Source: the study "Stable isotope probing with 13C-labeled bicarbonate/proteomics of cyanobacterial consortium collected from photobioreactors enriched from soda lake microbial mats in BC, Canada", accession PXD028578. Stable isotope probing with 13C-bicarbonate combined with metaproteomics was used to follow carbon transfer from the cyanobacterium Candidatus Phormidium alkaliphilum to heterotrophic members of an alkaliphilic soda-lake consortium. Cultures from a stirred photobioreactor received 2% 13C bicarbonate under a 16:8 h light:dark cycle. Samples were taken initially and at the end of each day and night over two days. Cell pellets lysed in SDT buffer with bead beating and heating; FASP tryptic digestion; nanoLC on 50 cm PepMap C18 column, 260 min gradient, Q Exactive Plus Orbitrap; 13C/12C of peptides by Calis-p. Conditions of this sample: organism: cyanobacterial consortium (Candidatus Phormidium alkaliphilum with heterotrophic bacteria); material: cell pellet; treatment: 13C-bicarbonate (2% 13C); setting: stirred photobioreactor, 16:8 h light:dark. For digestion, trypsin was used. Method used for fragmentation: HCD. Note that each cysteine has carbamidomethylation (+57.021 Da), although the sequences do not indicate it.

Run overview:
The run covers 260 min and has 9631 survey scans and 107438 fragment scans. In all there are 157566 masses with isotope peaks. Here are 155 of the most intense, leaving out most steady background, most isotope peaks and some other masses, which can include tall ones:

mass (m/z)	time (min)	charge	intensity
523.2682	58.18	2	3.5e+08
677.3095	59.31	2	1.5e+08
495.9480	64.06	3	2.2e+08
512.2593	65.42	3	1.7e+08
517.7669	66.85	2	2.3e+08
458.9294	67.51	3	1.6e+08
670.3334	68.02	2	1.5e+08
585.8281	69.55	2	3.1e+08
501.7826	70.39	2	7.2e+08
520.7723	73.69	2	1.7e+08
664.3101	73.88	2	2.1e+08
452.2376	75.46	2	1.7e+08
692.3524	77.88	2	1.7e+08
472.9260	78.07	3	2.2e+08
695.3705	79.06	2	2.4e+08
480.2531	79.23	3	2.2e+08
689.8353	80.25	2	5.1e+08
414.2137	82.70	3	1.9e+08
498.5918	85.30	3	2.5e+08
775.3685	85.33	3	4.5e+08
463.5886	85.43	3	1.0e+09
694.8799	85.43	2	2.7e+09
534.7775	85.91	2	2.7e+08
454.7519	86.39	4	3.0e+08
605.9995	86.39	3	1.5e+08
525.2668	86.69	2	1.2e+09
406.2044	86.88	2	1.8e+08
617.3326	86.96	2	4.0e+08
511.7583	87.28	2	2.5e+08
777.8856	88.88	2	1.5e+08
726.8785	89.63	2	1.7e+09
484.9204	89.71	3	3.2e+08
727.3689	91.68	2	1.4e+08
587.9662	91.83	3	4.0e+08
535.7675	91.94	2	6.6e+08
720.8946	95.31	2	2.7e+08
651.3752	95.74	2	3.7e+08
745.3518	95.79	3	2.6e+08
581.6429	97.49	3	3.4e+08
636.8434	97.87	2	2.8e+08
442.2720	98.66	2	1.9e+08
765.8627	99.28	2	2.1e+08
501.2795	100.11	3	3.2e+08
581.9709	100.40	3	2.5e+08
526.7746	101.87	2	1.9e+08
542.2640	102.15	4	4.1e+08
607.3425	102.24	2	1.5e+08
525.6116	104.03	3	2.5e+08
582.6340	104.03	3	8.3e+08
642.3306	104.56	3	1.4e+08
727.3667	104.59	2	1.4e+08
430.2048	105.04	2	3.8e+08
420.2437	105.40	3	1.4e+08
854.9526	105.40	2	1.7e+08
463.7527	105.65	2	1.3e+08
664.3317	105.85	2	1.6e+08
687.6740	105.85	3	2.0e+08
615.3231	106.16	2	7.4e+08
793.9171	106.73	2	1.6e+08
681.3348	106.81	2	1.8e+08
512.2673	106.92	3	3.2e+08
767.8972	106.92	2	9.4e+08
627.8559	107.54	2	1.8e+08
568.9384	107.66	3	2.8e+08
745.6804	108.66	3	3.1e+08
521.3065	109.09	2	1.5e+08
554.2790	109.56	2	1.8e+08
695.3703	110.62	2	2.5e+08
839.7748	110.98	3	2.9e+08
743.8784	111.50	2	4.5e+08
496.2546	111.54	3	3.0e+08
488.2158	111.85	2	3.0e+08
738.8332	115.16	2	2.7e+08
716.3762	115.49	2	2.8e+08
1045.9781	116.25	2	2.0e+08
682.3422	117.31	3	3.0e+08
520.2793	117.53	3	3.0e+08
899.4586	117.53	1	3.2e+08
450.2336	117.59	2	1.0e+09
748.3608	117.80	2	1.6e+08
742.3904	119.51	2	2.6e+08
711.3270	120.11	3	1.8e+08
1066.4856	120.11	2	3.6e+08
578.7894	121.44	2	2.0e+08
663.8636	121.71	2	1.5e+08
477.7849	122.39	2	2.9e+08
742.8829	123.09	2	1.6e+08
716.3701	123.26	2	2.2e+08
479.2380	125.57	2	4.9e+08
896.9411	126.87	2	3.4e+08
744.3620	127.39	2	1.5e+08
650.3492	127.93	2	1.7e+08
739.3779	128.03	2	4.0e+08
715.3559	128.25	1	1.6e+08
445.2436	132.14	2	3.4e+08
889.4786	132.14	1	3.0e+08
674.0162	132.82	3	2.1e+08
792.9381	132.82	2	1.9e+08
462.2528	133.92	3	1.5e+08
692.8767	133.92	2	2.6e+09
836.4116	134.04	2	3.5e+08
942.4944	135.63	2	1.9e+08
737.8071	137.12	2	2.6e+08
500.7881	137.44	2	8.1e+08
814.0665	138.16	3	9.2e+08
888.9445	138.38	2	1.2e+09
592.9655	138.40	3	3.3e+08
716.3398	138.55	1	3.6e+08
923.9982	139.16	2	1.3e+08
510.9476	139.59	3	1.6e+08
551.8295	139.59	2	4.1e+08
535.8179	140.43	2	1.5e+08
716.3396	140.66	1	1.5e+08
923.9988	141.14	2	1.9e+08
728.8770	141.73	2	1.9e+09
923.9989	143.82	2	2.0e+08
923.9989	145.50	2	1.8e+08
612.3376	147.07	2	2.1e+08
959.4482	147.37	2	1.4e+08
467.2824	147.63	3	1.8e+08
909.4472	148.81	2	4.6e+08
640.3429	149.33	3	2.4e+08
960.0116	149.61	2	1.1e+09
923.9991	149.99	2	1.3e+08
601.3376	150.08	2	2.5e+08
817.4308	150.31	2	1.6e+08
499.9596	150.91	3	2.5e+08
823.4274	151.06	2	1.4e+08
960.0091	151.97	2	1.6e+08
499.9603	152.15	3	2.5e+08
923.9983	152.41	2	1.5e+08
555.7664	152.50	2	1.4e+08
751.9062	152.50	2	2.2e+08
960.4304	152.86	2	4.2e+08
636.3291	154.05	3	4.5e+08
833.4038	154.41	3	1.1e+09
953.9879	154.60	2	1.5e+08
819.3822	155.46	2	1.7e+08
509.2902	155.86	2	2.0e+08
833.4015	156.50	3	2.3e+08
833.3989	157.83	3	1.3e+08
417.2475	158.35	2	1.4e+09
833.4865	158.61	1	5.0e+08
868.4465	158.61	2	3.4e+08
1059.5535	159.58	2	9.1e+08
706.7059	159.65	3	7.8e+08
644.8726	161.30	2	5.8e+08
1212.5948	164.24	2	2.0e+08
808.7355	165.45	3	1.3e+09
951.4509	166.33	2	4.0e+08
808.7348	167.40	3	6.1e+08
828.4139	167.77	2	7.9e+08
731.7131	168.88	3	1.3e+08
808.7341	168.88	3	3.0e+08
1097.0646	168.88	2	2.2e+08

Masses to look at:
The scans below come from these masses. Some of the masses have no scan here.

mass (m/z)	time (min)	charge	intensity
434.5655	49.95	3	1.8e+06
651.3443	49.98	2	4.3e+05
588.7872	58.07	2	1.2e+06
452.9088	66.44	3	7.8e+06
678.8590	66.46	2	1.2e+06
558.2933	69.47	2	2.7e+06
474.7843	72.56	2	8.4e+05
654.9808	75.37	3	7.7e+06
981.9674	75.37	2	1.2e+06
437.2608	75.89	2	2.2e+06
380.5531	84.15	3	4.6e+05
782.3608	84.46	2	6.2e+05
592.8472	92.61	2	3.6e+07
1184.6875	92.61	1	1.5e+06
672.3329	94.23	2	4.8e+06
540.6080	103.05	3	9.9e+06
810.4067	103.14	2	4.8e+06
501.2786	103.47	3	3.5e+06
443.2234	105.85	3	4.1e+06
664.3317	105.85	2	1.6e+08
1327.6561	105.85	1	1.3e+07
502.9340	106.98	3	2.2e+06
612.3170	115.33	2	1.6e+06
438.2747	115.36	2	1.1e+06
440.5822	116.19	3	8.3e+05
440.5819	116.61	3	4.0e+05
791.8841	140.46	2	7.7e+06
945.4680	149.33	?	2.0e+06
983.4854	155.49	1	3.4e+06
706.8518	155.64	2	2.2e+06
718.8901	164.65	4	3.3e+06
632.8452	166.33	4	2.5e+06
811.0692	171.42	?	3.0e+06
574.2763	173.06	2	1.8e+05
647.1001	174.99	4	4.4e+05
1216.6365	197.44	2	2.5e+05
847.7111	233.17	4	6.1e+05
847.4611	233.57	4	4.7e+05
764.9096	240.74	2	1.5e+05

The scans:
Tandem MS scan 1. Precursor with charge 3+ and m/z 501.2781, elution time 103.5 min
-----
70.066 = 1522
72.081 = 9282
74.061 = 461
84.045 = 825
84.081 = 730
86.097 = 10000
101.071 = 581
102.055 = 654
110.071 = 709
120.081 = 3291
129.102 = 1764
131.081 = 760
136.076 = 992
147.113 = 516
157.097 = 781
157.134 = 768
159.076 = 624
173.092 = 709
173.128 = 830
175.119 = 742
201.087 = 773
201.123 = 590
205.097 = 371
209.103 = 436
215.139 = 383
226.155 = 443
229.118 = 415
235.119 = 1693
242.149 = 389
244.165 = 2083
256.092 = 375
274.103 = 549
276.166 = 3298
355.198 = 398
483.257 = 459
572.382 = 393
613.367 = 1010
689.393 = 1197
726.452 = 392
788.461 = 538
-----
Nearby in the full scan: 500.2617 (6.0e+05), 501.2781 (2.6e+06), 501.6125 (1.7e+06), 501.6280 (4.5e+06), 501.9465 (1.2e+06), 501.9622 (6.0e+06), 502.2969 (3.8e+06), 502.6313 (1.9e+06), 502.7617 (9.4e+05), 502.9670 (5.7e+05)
Candidate: not identified

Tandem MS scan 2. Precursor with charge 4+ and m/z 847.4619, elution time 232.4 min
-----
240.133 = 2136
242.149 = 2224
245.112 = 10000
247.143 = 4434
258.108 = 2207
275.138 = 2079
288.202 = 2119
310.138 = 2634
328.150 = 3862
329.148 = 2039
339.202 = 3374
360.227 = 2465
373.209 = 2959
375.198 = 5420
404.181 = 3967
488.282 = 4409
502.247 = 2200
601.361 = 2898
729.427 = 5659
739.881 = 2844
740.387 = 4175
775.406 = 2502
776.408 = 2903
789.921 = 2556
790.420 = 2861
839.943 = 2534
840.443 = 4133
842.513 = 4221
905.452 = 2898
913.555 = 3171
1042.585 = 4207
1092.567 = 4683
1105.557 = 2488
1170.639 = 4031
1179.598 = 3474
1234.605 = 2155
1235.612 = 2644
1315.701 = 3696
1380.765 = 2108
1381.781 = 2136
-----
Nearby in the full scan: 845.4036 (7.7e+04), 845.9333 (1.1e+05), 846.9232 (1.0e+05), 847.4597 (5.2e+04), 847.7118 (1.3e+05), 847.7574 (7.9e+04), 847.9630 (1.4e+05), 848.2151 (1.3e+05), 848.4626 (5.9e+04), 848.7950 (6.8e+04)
Candidate: VKSVADVMSHDPIVVTPETPIQEAIQIIAER isolated at M+1 [fairly high, 90%]
Labelled peaks: 310.138 (int(TPE-H2O)), 328.150 (int(TPE)), 339.202 (int(PIQ)), 375.198 (y3), 488.282 (y4), 601.361 (y5), 729.427 (y6), 739.881 (b14++), 740.387 (b14++ isotope), 839.943 (b16++), 840.443 (b16++ isotope), 842.513 (y7), 913.555 (y8), 1042.585 (y9), 1170.639 (y10), 1380.765 (y12)

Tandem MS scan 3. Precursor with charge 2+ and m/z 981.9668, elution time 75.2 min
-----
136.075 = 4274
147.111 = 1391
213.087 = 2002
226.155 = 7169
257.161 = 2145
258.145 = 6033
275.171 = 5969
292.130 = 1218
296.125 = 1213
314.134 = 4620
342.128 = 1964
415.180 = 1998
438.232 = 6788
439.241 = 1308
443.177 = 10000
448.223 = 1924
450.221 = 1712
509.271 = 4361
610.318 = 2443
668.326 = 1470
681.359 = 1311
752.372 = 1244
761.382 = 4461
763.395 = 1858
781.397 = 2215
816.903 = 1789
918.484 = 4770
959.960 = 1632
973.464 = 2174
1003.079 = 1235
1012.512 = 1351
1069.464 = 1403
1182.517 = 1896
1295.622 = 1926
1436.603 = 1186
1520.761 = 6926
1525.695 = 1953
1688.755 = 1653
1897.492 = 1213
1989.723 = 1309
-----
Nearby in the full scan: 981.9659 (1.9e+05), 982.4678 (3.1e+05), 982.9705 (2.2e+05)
Candidate: TPDEPKINEEEATAYQK [high, 99%]
Labelled peaks: 136.075 (immonium Y), 147.111 (y1), 213.087 (int(PD)), 226.155 (int(PK)), 257.161 (y2-H2O), 258.145 (y2-NH3), 275.171 (y2), 292.130 (int(YQ)), 296.125 (b3-H2O), 314.134 (b3), 342.128 (int(PDE)), 415.180 (a4), 438.232 (y3), 443.177 (b4), 448.223 (b8++), 509.271 (y4), 610.318 (y5), 668.326 (b6), 681.359 (y6), 752.372 (y13-NH3++), 763.395 (b7-H2O), 781.397 (b7), 816.903 (y14-NH3++), 973.464 (p-NH3++), 1182.517 (y10), 1295.622 (y11), 1520.761 (y13), 1525.695 (b14), 1688.755 (b15)

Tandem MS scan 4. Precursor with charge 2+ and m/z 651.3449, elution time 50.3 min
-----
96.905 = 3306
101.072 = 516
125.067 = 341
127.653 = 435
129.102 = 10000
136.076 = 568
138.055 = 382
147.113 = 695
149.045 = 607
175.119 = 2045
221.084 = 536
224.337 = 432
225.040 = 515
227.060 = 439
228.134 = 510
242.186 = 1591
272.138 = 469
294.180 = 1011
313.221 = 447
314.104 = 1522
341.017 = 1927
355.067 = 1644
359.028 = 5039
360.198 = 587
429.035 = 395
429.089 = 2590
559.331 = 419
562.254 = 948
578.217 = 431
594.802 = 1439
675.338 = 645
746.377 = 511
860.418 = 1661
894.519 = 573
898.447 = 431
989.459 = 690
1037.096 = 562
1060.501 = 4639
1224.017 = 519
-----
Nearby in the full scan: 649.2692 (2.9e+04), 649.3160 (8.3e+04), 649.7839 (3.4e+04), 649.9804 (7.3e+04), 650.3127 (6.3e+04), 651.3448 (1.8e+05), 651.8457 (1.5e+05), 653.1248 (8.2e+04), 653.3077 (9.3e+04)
Candidate: IKAENALSDANR [high, 99%]
Labelled peaks: 175.119 (y1), 242.186 (b2), 272.138 (y2-NH3), 313.221 (b3), 360.198 (y3), 562.254 (y5), 594.802 (y11++), 675.338 (y6), 746.377 (y7), 860.418 (y8), 989.459 (y9), 1060.501 (y10)

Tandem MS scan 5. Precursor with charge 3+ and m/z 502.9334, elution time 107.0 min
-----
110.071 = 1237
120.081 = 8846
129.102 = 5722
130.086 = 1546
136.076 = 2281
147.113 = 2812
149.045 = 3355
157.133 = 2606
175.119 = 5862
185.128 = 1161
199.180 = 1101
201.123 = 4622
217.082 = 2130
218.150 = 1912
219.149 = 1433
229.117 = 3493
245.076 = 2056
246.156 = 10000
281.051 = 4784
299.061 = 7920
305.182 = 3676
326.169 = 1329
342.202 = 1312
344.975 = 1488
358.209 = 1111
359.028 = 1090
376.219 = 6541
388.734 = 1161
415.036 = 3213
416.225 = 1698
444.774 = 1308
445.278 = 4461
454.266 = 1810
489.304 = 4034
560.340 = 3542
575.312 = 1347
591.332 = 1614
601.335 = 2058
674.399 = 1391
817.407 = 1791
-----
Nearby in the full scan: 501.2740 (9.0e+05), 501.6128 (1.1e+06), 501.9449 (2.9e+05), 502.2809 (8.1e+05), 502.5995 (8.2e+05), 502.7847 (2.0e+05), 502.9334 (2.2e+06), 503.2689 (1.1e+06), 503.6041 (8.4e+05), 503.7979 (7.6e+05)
Candidate: KPLDFTDEAIASAK isolated at M+1 [high, 99%]
Labelled peaks: 120.081 (immonium F), 129.102 (y1-H2O), 130.086 (y1-NH3), 147.113 (y1), 201.123 (y2-NH3), 218.150 (y2), 305.182 (y3), 326.169 (int(PLD)), 358.209 (y4-H2O), 376.219 (y4), 454.266 (b4), 489.304 (y5), 560.340 (y6), 601.335 (b5), 817.407 (b7)

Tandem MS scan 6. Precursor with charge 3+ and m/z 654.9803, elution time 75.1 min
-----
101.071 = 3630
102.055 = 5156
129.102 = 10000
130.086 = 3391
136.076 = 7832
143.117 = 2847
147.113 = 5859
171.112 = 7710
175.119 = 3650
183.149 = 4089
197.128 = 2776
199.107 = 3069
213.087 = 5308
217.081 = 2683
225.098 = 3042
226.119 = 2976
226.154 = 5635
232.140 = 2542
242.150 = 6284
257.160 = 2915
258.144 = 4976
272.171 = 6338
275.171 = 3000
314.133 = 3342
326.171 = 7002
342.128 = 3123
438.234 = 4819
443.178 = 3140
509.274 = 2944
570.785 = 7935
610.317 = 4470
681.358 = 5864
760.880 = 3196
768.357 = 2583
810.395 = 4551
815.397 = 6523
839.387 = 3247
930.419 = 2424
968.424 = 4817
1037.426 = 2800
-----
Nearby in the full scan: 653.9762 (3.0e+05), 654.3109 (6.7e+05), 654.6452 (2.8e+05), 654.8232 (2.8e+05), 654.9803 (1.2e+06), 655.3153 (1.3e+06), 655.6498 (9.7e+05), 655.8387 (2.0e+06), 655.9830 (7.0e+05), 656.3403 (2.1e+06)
Same neutral mass as scan 3, at another charge and at about the same time. Recurring here: scan 3's b3, b4, y1, y2, y3, y4, y5 and y6.
Candidate: TPDEPKINEEEATAYQK [high, 99%]
Labelled peaks: 101.071 (immonium Q), 102.055 (immonium E), 129.102 (y1-H2O), 130.086 (y1-NH3), 136.076 (immonium Y), 147.113 (y1), 171.112 (a2), 199.107 (b2), 257.160 (y2-H2O), 258.144 (y2-NH3), 275.171 (y2), 314.133 (b3), 342.128 (int(PDE)), 438.234 (y3), 443.178 (b4), 509.274 (y4), 610.317 (y5), 681.358 (y6), 760.880 (y13++), 810.395 (y7)

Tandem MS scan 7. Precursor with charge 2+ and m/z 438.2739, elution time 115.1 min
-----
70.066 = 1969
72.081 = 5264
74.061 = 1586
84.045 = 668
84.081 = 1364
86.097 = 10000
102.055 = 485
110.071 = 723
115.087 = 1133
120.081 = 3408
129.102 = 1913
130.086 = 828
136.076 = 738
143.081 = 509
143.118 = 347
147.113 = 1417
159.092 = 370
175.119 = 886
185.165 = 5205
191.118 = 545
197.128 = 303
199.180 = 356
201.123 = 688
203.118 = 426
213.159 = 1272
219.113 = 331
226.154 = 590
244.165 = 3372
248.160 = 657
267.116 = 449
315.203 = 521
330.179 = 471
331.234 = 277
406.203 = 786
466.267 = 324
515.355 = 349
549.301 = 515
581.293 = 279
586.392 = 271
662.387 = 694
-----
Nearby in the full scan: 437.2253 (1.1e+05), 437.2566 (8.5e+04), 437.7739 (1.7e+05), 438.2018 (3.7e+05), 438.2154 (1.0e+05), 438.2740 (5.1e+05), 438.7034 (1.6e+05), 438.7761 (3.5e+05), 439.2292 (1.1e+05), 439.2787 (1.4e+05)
Candidate: AAFAAILAK [fairly high, 85%]; or VILSFAPK isolated at M+1 [very low, 10%]
The evidence is split between these peptides.
Labelled peaks, taking the likeliest candidate: 84.081 (immonium K-NH3), 86.097 (immonium L/I), 115.087 (a2), 120.081 (immonium F), 129.102 (y1-H2O), 130.086 (y1-NH3), 143.081 (b2), 147.113 (y1), 201.123 (y2-NH3), 331.234 (y3), 515.355 (y5), 586.392 (y6)

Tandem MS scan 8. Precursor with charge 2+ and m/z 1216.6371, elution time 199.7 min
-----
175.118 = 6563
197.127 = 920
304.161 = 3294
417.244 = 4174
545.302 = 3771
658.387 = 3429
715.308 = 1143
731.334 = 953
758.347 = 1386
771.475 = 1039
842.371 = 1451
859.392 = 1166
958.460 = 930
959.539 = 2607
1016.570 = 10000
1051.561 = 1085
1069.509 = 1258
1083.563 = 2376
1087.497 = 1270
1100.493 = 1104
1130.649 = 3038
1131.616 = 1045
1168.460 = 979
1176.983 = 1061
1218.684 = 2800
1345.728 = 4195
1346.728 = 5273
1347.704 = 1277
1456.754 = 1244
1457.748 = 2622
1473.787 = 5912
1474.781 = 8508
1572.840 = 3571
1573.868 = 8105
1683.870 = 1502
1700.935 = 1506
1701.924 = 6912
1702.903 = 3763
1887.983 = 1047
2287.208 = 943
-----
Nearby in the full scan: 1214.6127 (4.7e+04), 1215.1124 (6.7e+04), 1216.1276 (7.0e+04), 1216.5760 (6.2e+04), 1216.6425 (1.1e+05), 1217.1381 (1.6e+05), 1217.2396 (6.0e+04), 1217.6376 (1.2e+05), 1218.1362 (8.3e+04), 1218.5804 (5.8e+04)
Candidate: unassigned

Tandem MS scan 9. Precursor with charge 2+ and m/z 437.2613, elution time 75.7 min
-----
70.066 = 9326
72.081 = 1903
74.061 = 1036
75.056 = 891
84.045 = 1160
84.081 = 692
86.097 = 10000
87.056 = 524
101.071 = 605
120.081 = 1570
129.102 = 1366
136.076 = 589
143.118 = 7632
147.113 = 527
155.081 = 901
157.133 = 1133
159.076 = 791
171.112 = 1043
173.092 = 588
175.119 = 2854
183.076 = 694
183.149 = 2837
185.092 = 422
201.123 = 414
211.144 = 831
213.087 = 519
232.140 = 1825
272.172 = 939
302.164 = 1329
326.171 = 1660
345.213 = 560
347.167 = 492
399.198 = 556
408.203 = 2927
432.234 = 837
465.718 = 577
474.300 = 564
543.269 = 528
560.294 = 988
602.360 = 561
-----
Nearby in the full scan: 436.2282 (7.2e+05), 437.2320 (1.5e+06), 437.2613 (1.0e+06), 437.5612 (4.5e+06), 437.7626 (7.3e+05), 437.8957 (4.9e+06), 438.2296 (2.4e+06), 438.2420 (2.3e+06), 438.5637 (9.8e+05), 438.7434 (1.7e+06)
Candidate: GITGAIVSR [high, 99%]
Labelled peaks: 72.081 (immonium V), 74.061 (immonium T), 86.097 (immonium L/I), 143.118 (a2), 171.112 (b2), 175.119 (y1), 474.300 (y4), 602.360 (y6)

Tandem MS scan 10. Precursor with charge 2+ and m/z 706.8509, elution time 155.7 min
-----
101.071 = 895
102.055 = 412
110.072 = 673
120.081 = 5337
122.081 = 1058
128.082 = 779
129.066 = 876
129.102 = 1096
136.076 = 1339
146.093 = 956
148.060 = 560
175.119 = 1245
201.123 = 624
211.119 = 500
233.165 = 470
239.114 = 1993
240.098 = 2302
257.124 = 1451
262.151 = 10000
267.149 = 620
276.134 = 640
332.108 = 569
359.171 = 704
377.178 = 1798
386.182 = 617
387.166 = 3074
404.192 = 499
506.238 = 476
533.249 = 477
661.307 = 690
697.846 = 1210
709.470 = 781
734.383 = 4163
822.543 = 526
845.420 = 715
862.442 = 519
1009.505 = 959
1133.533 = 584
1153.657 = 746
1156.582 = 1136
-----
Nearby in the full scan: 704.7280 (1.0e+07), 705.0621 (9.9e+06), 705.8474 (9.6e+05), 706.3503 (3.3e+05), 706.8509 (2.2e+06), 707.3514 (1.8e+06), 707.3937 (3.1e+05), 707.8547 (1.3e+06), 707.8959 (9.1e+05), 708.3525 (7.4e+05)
Candidate: QQFFQPFIN[Deamidated]SR [high, 99%]
Labelled peaks: 101.071 (a1), 120.081 (immonium F), 175.119 (y1), 239.114 (b2-H2O), 240.098 (b2-NH3), 257.124 (b2), 262.151 (y2), 276.134 (int(QF)), 359.171 (y3-H2O), 377.178 (y3), 386.182 (b3-H2O), 387.166 (b3-NH3), 404.192 (b3), 533.249 (b4-H2O), 661.307 (b5-H2O), 697.846 (p-H2O++), 734.383 (y6), 845.420 (y7-NH3), 862.442 (y7), 1009.505 (y8), 1133.533 (b9-H2O), 1156.582 (y9)

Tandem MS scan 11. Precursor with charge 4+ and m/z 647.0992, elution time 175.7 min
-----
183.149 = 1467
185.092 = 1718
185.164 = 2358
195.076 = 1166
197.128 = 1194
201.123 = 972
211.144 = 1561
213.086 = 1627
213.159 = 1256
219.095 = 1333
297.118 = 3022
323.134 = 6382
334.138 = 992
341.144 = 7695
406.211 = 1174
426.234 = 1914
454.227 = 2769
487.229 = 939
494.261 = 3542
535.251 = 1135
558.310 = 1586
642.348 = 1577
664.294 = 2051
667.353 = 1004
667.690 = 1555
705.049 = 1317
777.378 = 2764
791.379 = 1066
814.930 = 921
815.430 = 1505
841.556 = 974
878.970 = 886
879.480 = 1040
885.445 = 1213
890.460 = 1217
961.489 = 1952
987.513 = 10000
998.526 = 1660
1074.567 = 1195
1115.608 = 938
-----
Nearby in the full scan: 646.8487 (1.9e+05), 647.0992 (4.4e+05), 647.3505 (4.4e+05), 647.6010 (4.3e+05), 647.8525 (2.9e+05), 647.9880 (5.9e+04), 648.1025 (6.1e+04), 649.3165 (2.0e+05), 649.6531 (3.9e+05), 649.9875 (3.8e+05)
Candidate: unidentified

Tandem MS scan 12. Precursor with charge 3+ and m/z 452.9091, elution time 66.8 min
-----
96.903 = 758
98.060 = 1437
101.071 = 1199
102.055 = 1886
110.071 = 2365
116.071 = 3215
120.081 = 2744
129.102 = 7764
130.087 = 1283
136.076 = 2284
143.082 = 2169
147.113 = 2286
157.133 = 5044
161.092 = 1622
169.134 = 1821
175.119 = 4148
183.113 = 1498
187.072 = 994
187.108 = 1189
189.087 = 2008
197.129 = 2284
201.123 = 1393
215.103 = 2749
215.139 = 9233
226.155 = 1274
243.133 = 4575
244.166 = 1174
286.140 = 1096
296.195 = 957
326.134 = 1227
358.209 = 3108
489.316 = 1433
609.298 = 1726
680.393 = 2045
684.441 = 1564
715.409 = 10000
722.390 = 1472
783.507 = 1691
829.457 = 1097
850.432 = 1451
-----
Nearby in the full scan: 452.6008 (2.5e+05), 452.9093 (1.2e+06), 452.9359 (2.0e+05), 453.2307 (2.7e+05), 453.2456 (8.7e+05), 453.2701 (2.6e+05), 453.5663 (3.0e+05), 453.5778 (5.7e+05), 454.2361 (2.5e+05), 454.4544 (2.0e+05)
Candidate: LEVDANPESVKR [fairly high, 90%]
Labelled peaks: 102.055 (immonium E), 175.119 (y1), 215.139 (a2), 243.133 (b2), 286.140 (int(VDA)), 358.209 (y6++), 489.316 (y4), 715.409 (y6), 829.457 (y7)

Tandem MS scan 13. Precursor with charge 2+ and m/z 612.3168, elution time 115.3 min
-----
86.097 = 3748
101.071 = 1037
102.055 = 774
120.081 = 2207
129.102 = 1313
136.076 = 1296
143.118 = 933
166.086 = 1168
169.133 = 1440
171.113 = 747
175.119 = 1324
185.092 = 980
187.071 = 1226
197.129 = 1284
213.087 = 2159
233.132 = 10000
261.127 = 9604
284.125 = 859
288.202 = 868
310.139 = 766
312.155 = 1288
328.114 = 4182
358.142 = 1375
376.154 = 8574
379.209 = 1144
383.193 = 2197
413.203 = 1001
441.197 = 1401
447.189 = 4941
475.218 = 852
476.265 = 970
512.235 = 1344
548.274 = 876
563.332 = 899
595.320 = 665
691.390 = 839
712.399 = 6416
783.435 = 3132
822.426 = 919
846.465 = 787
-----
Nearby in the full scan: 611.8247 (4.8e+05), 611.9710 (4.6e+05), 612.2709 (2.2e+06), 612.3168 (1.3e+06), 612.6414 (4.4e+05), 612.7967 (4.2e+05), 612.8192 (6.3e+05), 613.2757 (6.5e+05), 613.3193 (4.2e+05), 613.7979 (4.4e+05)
Candidate: DPDLAPTPEIR [high, 99%]
Labelled peaks: 86.097 (immonium L/I), 102.055 (immonium E), 175.119 (y1), 185.092 (a2), 213.087 (b2), 288.202 (y2), 328.114 (b3), 413.203 (a4), 441.197 (b4), 512.235 (b5), 712.399 (y6), 783.435 (y7)

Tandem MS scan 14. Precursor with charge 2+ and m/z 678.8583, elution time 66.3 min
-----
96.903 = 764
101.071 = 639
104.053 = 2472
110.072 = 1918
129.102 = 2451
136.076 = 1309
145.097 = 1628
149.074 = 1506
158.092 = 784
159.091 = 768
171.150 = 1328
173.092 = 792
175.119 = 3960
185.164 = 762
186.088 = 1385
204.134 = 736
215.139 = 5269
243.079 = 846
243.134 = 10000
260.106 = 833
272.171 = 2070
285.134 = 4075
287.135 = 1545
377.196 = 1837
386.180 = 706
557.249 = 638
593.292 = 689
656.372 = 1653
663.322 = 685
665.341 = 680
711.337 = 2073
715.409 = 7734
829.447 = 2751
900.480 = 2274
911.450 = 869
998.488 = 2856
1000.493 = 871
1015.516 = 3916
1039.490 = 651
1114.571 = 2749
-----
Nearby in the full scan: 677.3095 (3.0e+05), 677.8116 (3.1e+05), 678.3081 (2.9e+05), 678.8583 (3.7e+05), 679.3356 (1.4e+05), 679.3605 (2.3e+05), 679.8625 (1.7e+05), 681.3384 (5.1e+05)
The same neutral mass as scan 12, at another charge and at about the same time. Shared peaks include that scan's b2, y1, y6 and y7.
Candidate: LEVDANPESVKR [high, 99%]
Labelled peaks: 158.092 (y1-NH3), 175.119 (y1), 186.088 (int(AN)), 215.139 (a2), 243.134 (b2), 715.409 (y6), 829.447 (y7), 900.480 (y8), 998.488 (y9-NH3), 1015.516 (y9), 1114.571 (y10)

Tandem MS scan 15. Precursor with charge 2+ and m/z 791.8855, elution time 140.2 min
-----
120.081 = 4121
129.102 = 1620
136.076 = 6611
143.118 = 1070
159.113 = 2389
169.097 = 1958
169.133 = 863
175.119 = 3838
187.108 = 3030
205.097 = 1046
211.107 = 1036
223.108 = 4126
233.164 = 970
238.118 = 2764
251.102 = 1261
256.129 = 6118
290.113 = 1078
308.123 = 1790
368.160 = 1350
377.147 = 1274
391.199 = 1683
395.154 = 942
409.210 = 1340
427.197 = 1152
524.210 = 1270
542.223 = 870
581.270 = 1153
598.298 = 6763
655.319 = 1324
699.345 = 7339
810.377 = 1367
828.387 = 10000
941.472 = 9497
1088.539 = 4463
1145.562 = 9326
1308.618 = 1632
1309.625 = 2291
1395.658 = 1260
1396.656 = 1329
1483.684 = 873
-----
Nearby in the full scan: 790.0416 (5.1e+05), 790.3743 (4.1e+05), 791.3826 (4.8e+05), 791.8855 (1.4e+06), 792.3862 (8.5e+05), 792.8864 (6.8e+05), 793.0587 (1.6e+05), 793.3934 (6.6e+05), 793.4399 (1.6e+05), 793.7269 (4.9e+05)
Candidate: VSSYGFIETPYYR isolated at M+1 [high, 99%]
Labelled peaks: 120.081 (immonium F), 136.076 (immonium Y), 159.113 (a2), 169.097 (b2-H2O), 175.119 (y1), 187.108 (b2), 205.097 (int(GF)), 223.108 (int(SY-CO)), 251.102 (int(SY)), 256.129 (b3-H2O), 290.113 (int(SYG-H2O)), 308.123 (int(SYG)), 368.160 (int(YGF)), 395.154 (int(SSYG)), 581.270 (y4-NH3), 598.298 (y4), 699.345 (y5), 810.377 (y6-H2O), 828.387 (y6), 941.472 (y7), 1088.539 (y8), 1145.562 (y9), 1308.618 (y10), 1309.625 (y10 isotope), 1395.658 (y11), 1396.656 (y11 isotope)

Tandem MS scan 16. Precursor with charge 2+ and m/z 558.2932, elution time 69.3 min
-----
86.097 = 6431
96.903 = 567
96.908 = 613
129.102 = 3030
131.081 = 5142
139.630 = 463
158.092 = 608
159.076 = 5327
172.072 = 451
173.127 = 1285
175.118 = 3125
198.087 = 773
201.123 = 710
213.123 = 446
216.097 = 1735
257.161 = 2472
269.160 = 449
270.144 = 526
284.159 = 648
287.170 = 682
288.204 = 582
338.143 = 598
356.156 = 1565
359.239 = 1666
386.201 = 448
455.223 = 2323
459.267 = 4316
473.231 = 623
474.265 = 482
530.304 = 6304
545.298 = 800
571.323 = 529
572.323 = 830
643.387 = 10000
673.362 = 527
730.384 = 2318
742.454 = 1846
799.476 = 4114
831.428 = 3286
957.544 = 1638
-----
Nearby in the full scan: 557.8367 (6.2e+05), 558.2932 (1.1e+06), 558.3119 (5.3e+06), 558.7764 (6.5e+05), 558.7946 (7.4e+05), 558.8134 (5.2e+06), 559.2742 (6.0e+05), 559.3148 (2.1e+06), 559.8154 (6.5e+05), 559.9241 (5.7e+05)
Candidate: GGGLTGQADAIR [high, 99%]
Labelled peaks: 86.097 (immonium L/I), 158.092 (y1-NH3), 172.072 (b3), 175.118 (y1), 288.204 (y2), 359.239 (y3), 386.201 (b5), 474.265 (y4), 545.298 (y5), 673.362 (y6), 730.384 (y7), 831.428 (y8)

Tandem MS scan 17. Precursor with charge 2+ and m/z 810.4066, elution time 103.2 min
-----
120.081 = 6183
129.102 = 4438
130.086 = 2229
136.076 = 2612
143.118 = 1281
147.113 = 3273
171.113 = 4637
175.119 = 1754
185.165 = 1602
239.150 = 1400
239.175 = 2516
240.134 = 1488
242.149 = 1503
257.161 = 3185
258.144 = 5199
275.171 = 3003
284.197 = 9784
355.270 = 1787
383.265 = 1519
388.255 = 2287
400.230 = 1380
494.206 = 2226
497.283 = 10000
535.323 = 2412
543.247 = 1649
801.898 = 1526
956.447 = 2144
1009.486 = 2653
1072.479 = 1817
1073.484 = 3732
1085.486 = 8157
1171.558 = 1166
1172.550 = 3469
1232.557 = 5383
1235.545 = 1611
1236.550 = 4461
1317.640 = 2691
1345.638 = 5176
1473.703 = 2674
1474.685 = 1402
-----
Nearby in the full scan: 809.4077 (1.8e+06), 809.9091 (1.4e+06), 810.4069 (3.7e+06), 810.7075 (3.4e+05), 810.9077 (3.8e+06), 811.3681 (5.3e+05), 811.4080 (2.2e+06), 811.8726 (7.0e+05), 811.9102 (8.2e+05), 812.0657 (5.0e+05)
Candidate: YRGSEYTVEFLQK [fairly high, 90%]
Labelled peaks: 120.081 (immonium F), 129.102 (y1-H2O), 130.086 (y1-NH3), 136.076 (immonium Y), 147.113 (y1), 242.149 (int(LQ)), 257.161 (y2-H2O), 258.144 (y2-NH3), 275.171 (y2), 388.255 (y3), 535.323 (y4), 543.247 (b9++), 801.898 (p-NH3++), 956.447 (b8), 1085.486 (b9), 1232.557 (b10), 1317.640 (a11), 1345.638 (b11), 1473.703 (b12)
Likely also present: VALVYGQM[Oxidation]NEPPGAR (2+), giving 171.113 (b2), 175.119 (y1), 284.197 (b3), 383.265 (b4), 400.230 (y4), 497.283 (y5), 1072.479 (y10), 1235.545 (y11)

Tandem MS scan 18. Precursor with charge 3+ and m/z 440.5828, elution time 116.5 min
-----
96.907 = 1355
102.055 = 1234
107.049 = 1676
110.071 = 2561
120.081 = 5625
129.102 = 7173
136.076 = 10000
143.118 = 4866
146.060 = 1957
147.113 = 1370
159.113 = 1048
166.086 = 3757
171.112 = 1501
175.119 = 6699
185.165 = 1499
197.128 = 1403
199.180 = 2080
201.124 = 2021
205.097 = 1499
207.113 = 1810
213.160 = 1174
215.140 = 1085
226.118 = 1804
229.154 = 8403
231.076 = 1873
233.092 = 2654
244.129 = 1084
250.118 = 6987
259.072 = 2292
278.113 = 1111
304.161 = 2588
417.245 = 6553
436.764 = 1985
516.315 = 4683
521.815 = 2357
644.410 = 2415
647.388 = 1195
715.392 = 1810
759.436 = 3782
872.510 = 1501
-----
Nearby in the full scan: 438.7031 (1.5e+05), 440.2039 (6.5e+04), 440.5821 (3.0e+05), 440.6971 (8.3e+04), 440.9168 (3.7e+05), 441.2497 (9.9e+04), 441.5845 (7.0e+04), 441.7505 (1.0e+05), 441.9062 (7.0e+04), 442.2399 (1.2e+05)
Candidate: NYGLIDKVIER [high, 99%]
Labelled peaks: 102.055 (immonium E), 136.076 (immonium Y), 143.118 (int(GL-CO)), 171.112 (int(GL)), 175.119 (y1), 185.165 (int(VI-CO)), 213.160 (int(VI)), 244.129 (int(DK)), 250.118 (a2), 278.113 (b2), 304.161 (y2), 417.245 (y3), 436.764 (y7++), 516.315 (y4), 521.815 (y9++), 644.410 (y5), 759.436 (y6)

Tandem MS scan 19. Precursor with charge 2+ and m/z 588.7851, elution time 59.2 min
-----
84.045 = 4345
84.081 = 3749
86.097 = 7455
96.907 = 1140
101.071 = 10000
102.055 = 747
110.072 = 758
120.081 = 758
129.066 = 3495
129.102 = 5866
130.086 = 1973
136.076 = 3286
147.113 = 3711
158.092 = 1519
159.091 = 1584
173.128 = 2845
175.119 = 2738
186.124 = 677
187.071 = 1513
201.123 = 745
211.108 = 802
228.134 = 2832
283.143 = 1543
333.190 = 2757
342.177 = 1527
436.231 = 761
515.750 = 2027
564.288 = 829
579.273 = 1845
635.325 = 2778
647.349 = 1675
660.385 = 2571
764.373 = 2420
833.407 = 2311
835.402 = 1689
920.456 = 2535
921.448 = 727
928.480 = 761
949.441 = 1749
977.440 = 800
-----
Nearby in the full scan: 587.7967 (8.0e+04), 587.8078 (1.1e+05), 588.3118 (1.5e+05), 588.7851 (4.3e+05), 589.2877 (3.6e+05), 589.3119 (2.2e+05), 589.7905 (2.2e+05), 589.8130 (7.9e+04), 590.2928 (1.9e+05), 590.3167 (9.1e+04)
Candidate: LNNAEAQFNR [fairly high, 90%]
Labelled peaks: 84.045 (immonium E-H2O), 86.097 (immonium L/I), 101.071 (immonium Q), 102.055 (immonium E), 120.081 (immonium F), 158.092 (y1-NH3), 175.119 (y1), 211.108 (b2-NH3), 228.134 (b2), 342.177 (b3), 436.231 (y3), 564.288 (y4), 635.325 (y5), 764.373 (y6), 835.402 (y7), 949.441 (y8)

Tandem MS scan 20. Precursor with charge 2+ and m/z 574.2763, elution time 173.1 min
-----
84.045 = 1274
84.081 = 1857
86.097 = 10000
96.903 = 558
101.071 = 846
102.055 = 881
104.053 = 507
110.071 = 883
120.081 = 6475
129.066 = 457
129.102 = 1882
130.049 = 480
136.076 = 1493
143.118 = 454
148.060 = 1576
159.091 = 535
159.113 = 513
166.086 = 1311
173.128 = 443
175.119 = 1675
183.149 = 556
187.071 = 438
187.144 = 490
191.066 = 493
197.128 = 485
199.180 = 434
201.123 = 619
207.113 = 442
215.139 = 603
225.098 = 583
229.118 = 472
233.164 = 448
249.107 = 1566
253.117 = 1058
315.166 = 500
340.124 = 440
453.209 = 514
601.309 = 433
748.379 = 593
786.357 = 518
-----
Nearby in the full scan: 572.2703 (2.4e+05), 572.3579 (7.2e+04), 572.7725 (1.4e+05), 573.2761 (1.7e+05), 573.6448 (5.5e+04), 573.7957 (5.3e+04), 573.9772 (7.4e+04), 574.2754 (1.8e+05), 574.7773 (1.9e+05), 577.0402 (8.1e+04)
Candidate: SHDLWFLTE [high, 99%]
Labelled peaks: 84.045 (immonium E-H2O), 86.097 (immonium L/I), 102.055 (immonium E), 110.071 (immonium H), 120.081 (immonium F), 130.049 (y1-H2O), 148.060 (y1), 159.091 (immonium W), 187.144 (int(LT-CO)), 197.128 (int(LT-H2O)), 201.123 (int(DL-CO)), 215.139 (int(LT)), 225.098 (b2), 229.118 (int(DL)), 249.107 (y2), 340.124 (b3), 453.209 (b4), 786.357 (b6)

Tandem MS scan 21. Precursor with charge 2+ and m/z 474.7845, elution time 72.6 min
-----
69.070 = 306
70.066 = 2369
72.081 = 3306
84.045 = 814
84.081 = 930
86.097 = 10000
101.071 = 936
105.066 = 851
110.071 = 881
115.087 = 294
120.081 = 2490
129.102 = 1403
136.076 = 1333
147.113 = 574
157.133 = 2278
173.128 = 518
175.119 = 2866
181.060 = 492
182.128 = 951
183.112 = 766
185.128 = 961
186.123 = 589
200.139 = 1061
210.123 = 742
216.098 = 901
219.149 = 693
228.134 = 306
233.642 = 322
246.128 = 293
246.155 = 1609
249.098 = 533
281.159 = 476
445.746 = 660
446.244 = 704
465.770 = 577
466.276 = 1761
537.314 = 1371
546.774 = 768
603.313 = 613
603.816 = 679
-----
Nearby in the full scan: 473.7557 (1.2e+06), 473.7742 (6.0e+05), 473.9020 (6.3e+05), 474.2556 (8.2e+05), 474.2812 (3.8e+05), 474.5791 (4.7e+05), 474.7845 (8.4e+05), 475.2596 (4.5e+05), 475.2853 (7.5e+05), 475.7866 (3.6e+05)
Candidate: QVAIAPPPR [high, 99%]
Labelled peaks: 70.066 (immonium P), 72.081 (immonium V), 84.045 (immonium Q-NH3), 86.097 (immonium L/I), 101.071 (a1), 157.133 (int(AI-CO)), 175.119 (y1), 185.128 (int(AI)), 200.139 (a2), 210.123 (b2-H2O), 228.134 (b2), 233.642 (y4++), 281.159 (b3-H2O), 466.276 (y4), 537.314 (y5)

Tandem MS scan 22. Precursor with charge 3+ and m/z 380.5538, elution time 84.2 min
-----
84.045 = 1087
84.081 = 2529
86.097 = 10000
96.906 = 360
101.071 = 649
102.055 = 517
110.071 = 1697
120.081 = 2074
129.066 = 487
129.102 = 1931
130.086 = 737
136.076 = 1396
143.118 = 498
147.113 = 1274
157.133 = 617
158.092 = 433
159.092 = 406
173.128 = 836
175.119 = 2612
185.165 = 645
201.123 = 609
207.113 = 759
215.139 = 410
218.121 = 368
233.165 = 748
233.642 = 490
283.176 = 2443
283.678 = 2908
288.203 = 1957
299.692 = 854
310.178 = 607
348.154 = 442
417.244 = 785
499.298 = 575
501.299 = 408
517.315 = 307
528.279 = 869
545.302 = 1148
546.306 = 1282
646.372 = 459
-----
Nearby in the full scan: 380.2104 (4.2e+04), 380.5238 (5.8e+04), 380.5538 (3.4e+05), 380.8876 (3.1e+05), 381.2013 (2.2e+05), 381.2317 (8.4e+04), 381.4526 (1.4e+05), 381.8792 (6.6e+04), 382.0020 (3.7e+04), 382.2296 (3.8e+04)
Candidate: KAFIGAEIYK [fairly high, 90%]
Labelled peaks: 84.045 (immonium E-H2O), 84.081 (immonium K-NH3), 86.097 (immonium L/I), 102.055 (immonium E), 120.081 (immonium F), 129.102 (y1-H2O), 130.086 (y1-NH3), 136.076 (immonium Y), 147.113 (y1), 310.178 (y2), 499.298 (b5-H2O), 517.315 (b5)

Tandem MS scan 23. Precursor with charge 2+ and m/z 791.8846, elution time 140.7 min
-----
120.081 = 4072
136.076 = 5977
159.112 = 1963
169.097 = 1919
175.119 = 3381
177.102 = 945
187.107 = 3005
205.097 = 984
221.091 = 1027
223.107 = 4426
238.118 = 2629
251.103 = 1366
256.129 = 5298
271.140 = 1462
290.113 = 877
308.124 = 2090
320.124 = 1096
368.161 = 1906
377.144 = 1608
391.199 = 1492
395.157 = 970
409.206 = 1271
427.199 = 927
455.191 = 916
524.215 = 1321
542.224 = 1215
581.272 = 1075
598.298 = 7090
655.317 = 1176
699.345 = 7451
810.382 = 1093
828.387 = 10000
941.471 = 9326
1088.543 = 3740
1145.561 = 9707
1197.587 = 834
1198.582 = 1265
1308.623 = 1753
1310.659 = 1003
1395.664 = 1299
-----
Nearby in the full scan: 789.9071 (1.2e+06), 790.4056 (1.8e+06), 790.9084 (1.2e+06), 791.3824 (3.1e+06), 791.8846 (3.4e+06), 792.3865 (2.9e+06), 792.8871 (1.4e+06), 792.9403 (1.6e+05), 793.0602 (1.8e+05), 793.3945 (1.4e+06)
Candidate: VSSYGFIETPYYR isolated at M+1 [high, 99%]
Labelled peaks: 120.081 (immonium F), 136.076 (immonium Y), 159.112 (a2), 169.097 (b2-H2O), 175.119 (y1), 177.102 (int(GF-CO)), 187.107 (b2), 205.097 (int(GF)), 221.091 (int(YG)), 223.107 (int(SY-CO)), 251.103 (int(SY)), 256.129 (b3-H2O), 290.113 (int(SYG-H2O)), 308.124 (int(SYG)), 368.161 (int(YGF)), 395.157 (int(SSYG)), 455.191 (int(SYGF)), 581.272 (y4-NH3), 598.298 (y4), 699.345 (y5), 810.382 (y6-H2O), 828.387 (y6), 941.471 (y7), 1088.543 (y8), 1145.561 (y9), 1308.623 (y10), 1395.664 (y11)

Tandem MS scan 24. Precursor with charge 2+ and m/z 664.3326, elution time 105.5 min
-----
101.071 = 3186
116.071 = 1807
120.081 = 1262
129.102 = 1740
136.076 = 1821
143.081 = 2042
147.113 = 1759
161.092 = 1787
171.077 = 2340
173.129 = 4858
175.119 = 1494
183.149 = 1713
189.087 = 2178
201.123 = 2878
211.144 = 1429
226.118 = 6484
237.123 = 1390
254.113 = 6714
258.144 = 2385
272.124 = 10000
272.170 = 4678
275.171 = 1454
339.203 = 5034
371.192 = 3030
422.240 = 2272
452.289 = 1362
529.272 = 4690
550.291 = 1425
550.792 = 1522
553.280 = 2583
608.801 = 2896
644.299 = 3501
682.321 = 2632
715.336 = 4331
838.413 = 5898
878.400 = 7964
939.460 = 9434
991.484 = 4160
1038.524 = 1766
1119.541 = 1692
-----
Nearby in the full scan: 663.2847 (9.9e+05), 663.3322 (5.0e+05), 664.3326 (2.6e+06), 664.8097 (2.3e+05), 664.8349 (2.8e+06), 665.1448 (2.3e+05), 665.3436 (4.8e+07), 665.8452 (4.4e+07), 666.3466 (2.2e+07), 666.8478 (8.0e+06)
Candidate: STTVTGVEMFQK [high, 99%]
Labelled peaks: 101.071 (immonium Q), 120.081 (immonium F), 129.102 (y1-H2O), 147.113 (y1), 161.092 (a2), 171.077 (b2-H2O), 173.129 (int(TV-CO)), 189.087 (b2), 201.123 (int(TV)), 258.144 (y2-NH3), 272.124 (b3-H2O), 275.171 (y2), 371.192 (b4-H2O), 422.240 (y3), 553.280 (y4), 682.321 (y5), 838.413 (y7), 939.460 (y8), 1038.524 (y9)

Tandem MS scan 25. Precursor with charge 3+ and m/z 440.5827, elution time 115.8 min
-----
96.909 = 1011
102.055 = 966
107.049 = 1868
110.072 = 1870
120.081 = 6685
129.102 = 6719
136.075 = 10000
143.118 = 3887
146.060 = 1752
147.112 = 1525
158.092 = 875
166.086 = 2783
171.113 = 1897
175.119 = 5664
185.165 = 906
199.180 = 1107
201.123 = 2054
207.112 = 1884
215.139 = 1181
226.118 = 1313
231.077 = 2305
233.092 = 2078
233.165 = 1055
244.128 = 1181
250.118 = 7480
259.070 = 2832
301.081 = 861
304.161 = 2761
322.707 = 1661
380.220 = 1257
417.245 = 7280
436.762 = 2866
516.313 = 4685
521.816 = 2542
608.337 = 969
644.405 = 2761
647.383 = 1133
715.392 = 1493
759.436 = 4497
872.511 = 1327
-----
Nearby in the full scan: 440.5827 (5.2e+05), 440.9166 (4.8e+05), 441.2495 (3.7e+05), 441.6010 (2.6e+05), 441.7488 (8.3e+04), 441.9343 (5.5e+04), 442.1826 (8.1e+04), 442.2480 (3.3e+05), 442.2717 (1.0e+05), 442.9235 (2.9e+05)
The same precursor as scan 18. Recurring here: scan 18's y1, y2, y3, y4, y5, y6, y7++ and y9++.
Candidate: NYGLIDKVIER [high, 99%]
Labelled peaks: 102.055 (immonium E), 136.075 (immonium Y), 143.118 (int(GL-CO)), 158.092 (y1-NH3), 171.113 (int(GL)), 175.119 (y1), 244.128 (int(DK)), 250.118 (a2), 304.161 (y2), 322.707 (y5++), 380.220 (y6++), 417.245 (y3), 436.762 (y7++), 516.313 (y4), 521.816 (y9++), 644.405 (y5), 759.436 (y6), 872.511 (y7)

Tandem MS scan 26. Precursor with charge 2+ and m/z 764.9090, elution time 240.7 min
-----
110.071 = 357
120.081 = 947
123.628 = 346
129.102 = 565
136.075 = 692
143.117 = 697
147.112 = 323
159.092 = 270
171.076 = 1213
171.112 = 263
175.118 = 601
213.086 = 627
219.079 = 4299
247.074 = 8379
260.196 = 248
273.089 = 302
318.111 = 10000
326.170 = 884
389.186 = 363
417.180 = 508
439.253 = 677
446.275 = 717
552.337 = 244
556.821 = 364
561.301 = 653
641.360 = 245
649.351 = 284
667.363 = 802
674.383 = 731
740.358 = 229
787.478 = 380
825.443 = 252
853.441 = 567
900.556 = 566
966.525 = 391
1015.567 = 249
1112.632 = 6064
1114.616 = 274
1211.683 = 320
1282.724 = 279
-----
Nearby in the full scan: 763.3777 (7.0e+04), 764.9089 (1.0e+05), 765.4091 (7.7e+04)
Candidate: DMAVPDLLLDWLK [high, 99%]
Labelled peaks: 129.102 (y1-H2O), 143.117 (int(AV-CO)), 147.112 (y1), 159.092 (immonium W), 171.112 (int(AV)), 213.086 (int(PD)), 219.079 (a2), 247.074 (b2), 260.196 (y2), 318.111 (b3), 326.170 (int(PDL)), 389.186 (a4), 417.180 (b4), 439.253 (int(PDLL)), 446.275 (y3), 552.337 (int(PDLLL)), 556.821 (y9++), 561.301 (y4), 667.363 (int(PDLLLD)), 674.383 (y5), 787.478 (y6), 900.556 (y7), 1015.567 (y8), 1112.632 (y9), 1211.683 (y10), 1282.724 (y11)

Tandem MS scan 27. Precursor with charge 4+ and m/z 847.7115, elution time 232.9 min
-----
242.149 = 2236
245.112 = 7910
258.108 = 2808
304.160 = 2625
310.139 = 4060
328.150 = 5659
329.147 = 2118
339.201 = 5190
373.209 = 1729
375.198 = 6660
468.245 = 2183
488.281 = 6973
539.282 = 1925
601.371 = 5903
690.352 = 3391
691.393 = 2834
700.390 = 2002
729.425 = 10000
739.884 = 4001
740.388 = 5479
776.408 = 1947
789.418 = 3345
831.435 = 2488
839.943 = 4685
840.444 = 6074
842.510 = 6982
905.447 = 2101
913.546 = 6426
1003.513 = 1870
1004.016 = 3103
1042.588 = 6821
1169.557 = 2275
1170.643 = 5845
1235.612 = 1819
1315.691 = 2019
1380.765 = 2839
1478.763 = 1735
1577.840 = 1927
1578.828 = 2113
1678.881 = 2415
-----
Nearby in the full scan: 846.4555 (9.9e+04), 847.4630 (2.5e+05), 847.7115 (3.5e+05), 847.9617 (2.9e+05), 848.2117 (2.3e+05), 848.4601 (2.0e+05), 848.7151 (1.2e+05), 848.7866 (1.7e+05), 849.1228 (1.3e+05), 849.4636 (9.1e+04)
Candidate: VKSVADVMSHDPIVVTPETPIQEAIQIIAER isolated at M+2 [high, 99%]
Labelled peaks: 242.149 (int(IQ)), 258.108 (int(QE)), 304.160 (y2), 310.139 (int(TPE-H2O)), 328.150 (int(TPE)), 329.147 (int(QEA)), 339.201 (int(PIQ)), 375.198 (y3), 468.245 (int(PIQE)), 488.281 (y4), 539.282 (int(PIQEA)), 601.371 (y5), 690.352 (b13++), 729.425 (y6), 739.884 (b14++), 740.388 (b14++ isotope), 789.418 (b15++), 831.435 (b16-NH3++), 839.943 (b16++), 840.444 (b16++ isotope), 842.510 (y7), 913.546 (y8), 1003.513 (b19++), 1004.016 (b19++ isotope), 1042.588 (y9), 1169.557 (b11), 1170.643 (y10), 1380.765 (y12), 1478.763 (b14), 1577.840 (b15), 1678.881 (b16)

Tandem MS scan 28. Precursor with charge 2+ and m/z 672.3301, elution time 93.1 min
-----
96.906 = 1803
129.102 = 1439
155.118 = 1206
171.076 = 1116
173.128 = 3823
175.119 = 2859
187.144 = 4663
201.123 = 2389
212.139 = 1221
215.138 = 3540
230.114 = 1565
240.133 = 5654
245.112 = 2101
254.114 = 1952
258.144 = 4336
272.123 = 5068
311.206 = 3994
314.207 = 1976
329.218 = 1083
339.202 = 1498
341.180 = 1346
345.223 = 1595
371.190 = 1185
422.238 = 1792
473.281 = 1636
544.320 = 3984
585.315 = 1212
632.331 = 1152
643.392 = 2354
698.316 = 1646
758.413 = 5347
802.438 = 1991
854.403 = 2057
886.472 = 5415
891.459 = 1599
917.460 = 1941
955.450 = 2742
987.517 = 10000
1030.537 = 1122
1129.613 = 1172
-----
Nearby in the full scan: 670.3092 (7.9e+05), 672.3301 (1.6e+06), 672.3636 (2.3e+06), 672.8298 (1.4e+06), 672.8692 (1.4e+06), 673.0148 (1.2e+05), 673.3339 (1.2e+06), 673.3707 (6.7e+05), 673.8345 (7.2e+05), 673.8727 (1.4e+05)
Against scan 24, this peptide measures about 16.00 Da heavier. The peaks in common include that scan's y3. Moved by the same mass: that scan's y5 to 698.316, y7 to 854.403, y8 to 955.450.
Candidate: STTVTGVEM[Oxidation]FQK [fairly high, 90%]
Labelled peaks: 129.102 (y1-H2O), 171.076 (b2-H2O), 258.144 (y2-NH3), 272.123 (b3-H2O), 371.190 (b4-H2O), 422.238 (y3), 698.316 (y5), 854.403 (y7), 891.459 (y8-CH4SO), 955.450 (y8)

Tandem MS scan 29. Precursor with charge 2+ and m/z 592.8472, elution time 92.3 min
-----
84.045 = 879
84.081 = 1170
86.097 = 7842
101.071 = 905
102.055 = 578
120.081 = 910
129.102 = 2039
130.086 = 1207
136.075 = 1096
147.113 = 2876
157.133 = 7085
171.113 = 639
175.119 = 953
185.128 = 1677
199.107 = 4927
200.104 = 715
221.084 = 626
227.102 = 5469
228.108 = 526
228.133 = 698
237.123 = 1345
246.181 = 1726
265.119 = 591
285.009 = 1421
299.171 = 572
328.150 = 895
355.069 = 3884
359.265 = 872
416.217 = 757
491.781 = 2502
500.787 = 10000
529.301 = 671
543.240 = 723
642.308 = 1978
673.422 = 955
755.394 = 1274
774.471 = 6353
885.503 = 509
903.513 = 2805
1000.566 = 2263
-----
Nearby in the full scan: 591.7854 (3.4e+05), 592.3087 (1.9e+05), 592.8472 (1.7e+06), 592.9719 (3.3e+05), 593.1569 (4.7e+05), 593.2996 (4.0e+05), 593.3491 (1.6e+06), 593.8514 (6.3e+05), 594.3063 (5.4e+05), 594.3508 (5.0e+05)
Candidate: AIPETSQVIVK [high, 99%]
Labelled peaks: 84.045 (immonium E-H2O), 84.081 (immonium K-NH3), 86.097 (immonium L/I), 101.071 (immonium Q), 102.055 (immonium E), 129.102 (y1-H2O), 130.086 (y1-NH3), 147.113 (y1), 157.133 (a2), 185.128 (b2), 199.107 (int(PE-CO)), 227.102 (int(PE)), 228.108 (int(PE) isotope), 228.133 (int(QV)), 246.181 (y2), 328.150 (int(PET)), 359.265 (y3), 416.217 (int(TSQV)), 491.781 (y9-H2O++), 500.787 (y9++), 543.240 (int(PETSQ)), 642.308 (int(PETSQV)), 673.422 (y6), 774.471 (y7), 885.503 (y8-H2O), 903.513 (y8), 1000.566 (y9)

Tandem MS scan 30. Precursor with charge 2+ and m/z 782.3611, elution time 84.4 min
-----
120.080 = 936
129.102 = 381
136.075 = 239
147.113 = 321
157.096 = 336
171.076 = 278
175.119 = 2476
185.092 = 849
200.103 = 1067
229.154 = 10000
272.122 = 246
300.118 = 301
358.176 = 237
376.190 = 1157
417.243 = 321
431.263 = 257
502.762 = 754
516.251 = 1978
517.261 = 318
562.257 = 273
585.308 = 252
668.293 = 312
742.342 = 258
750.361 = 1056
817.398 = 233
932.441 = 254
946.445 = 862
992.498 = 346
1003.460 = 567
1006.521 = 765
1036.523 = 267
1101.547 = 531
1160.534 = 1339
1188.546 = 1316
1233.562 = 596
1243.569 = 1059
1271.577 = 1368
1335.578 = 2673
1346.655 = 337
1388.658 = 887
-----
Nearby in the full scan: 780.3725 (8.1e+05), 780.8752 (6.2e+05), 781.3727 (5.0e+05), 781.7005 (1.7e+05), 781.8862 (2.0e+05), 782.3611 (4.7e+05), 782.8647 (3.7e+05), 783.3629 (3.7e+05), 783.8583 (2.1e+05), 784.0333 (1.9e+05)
Candidate: SGGGTRPGFEGGQM[Oxidation]PL [fairly high, 85%]; or something unlisted [very low, 15%]
Labelled peaks: 120.080 (immonium F), 229.154 (y2), 376.190 (y3), 516.251 (b6), 668.293 (b14++), 817.398 (b9), 946.445 (b10), 1003.460 (b11), 1188.546 (b13), 1271.577 (b14-CH4SO), 1335.578 (b14)

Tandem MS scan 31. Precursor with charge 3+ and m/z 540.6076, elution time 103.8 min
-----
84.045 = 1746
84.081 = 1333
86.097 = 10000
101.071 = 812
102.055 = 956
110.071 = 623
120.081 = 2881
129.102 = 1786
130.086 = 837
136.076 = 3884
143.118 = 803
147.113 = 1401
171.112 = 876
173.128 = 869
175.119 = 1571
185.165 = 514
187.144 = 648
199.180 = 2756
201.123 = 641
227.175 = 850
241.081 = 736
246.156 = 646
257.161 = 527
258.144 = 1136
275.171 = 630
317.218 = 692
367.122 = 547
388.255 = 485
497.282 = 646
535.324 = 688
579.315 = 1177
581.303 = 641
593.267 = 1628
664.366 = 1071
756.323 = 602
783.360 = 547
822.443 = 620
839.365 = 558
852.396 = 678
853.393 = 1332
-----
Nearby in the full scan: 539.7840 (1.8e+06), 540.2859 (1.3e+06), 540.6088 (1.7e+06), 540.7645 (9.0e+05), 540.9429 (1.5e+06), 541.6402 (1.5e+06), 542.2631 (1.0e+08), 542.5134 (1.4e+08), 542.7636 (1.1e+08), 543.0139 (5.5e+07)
Same neutral mass as scan 17, at another charge. Recurring here: that scan's y1, y2, y3 and y4.
Candidate: YRGSEYTVEFLQK [high, 99%]
Labelled peaks: 84.045 (immonium E-H2O), 84.081 (immonium K-NH3), 86.097 (immonium L/I), 101.071 (immonium Q), 102.055 (immonium E), 120.081 (immonium F), 129.102 (y1-H2O), 130.086 (y1-NH3), 136.076 (immonium Y), 147.113 (y1), 173.128 (int(TV-CO)), 201.123 (int(TV)), 257.161 (y2-H2O), 258.144 (y2-NH3), 275.171 (y2), 388.255 (y3), 535.324 (y4), 593.267 (b5), 664.366 (y5), 756.323 (b6), 839.365 (b7-H2O)

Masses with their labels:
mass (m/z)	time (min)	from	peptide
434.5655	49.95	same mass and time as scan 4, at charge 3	IKAENALSDANR
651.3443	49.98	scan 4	IKAENALSDANR
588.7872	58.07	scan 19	LNNAEAQFNR
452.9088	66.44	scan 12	LEVDANPESVKR
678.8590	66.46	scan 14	LEVDANPESVKR
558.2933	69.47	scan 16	GGGLTGQADAIR
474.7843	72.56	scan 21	QVAIAPPPR
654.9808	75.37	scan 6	TPDEPKINEEEATAYQK
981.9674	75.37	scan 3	TPDEPKINEEEATAYQK
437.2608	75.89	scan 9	GITGAIVSR
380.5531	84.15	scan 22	KAFIGAEIYK
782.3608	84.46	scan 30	SGGGTRPGFEGGQM[Oxidation]PL
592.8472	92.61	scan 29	AIPETSQVIVK
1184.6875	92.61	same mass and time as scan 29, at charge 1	AIPETSQVIVK
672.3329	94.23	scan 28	STTVTGVEM[Oxidation]FQK
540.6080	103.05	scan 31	YRGSEYTVEFLQK
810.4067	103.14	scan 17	YRGSEYTVEFLQK
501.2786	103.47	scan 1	unlabelled
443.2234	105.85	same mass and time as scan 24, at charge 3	STTVTGVEMFQK
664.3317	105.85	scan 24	STTVTGVEMFQK
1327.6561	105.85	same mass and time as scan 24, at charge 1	STTVTGVEMFQK
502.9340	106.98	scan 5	KPLDFTDEAIASAK isolated at M+1
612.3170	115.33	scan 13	DPDLAPTPEIR
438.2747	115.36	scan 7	AAFAAILAK
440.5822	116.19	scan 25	NYGLIDKVIER
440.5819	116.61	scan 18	NYGLIDKVIER
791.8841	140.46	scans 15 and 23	VSSYGFIETPYYR isolated at M+1
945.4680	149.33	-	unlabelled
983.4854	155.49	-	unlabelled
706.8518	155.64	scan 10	QQFFQPFIN[Deamidated]SR
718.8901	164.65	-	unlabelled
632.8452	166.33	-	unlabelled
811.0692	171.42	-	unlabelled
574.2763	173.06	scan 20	SHDLWFLTE
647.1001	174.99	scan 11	unlabelled
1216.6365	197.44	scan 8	unlabelled
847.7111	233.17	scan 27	VKSVADVMSHDPIVVTPETPIQEAIQIIAER isolated at M+2
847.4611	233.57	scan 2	VKSVADVMSHDPIVVTPETPIQEAIQIIAER isolated at M+1
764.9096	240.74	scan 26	DMAVPDLLLDWLK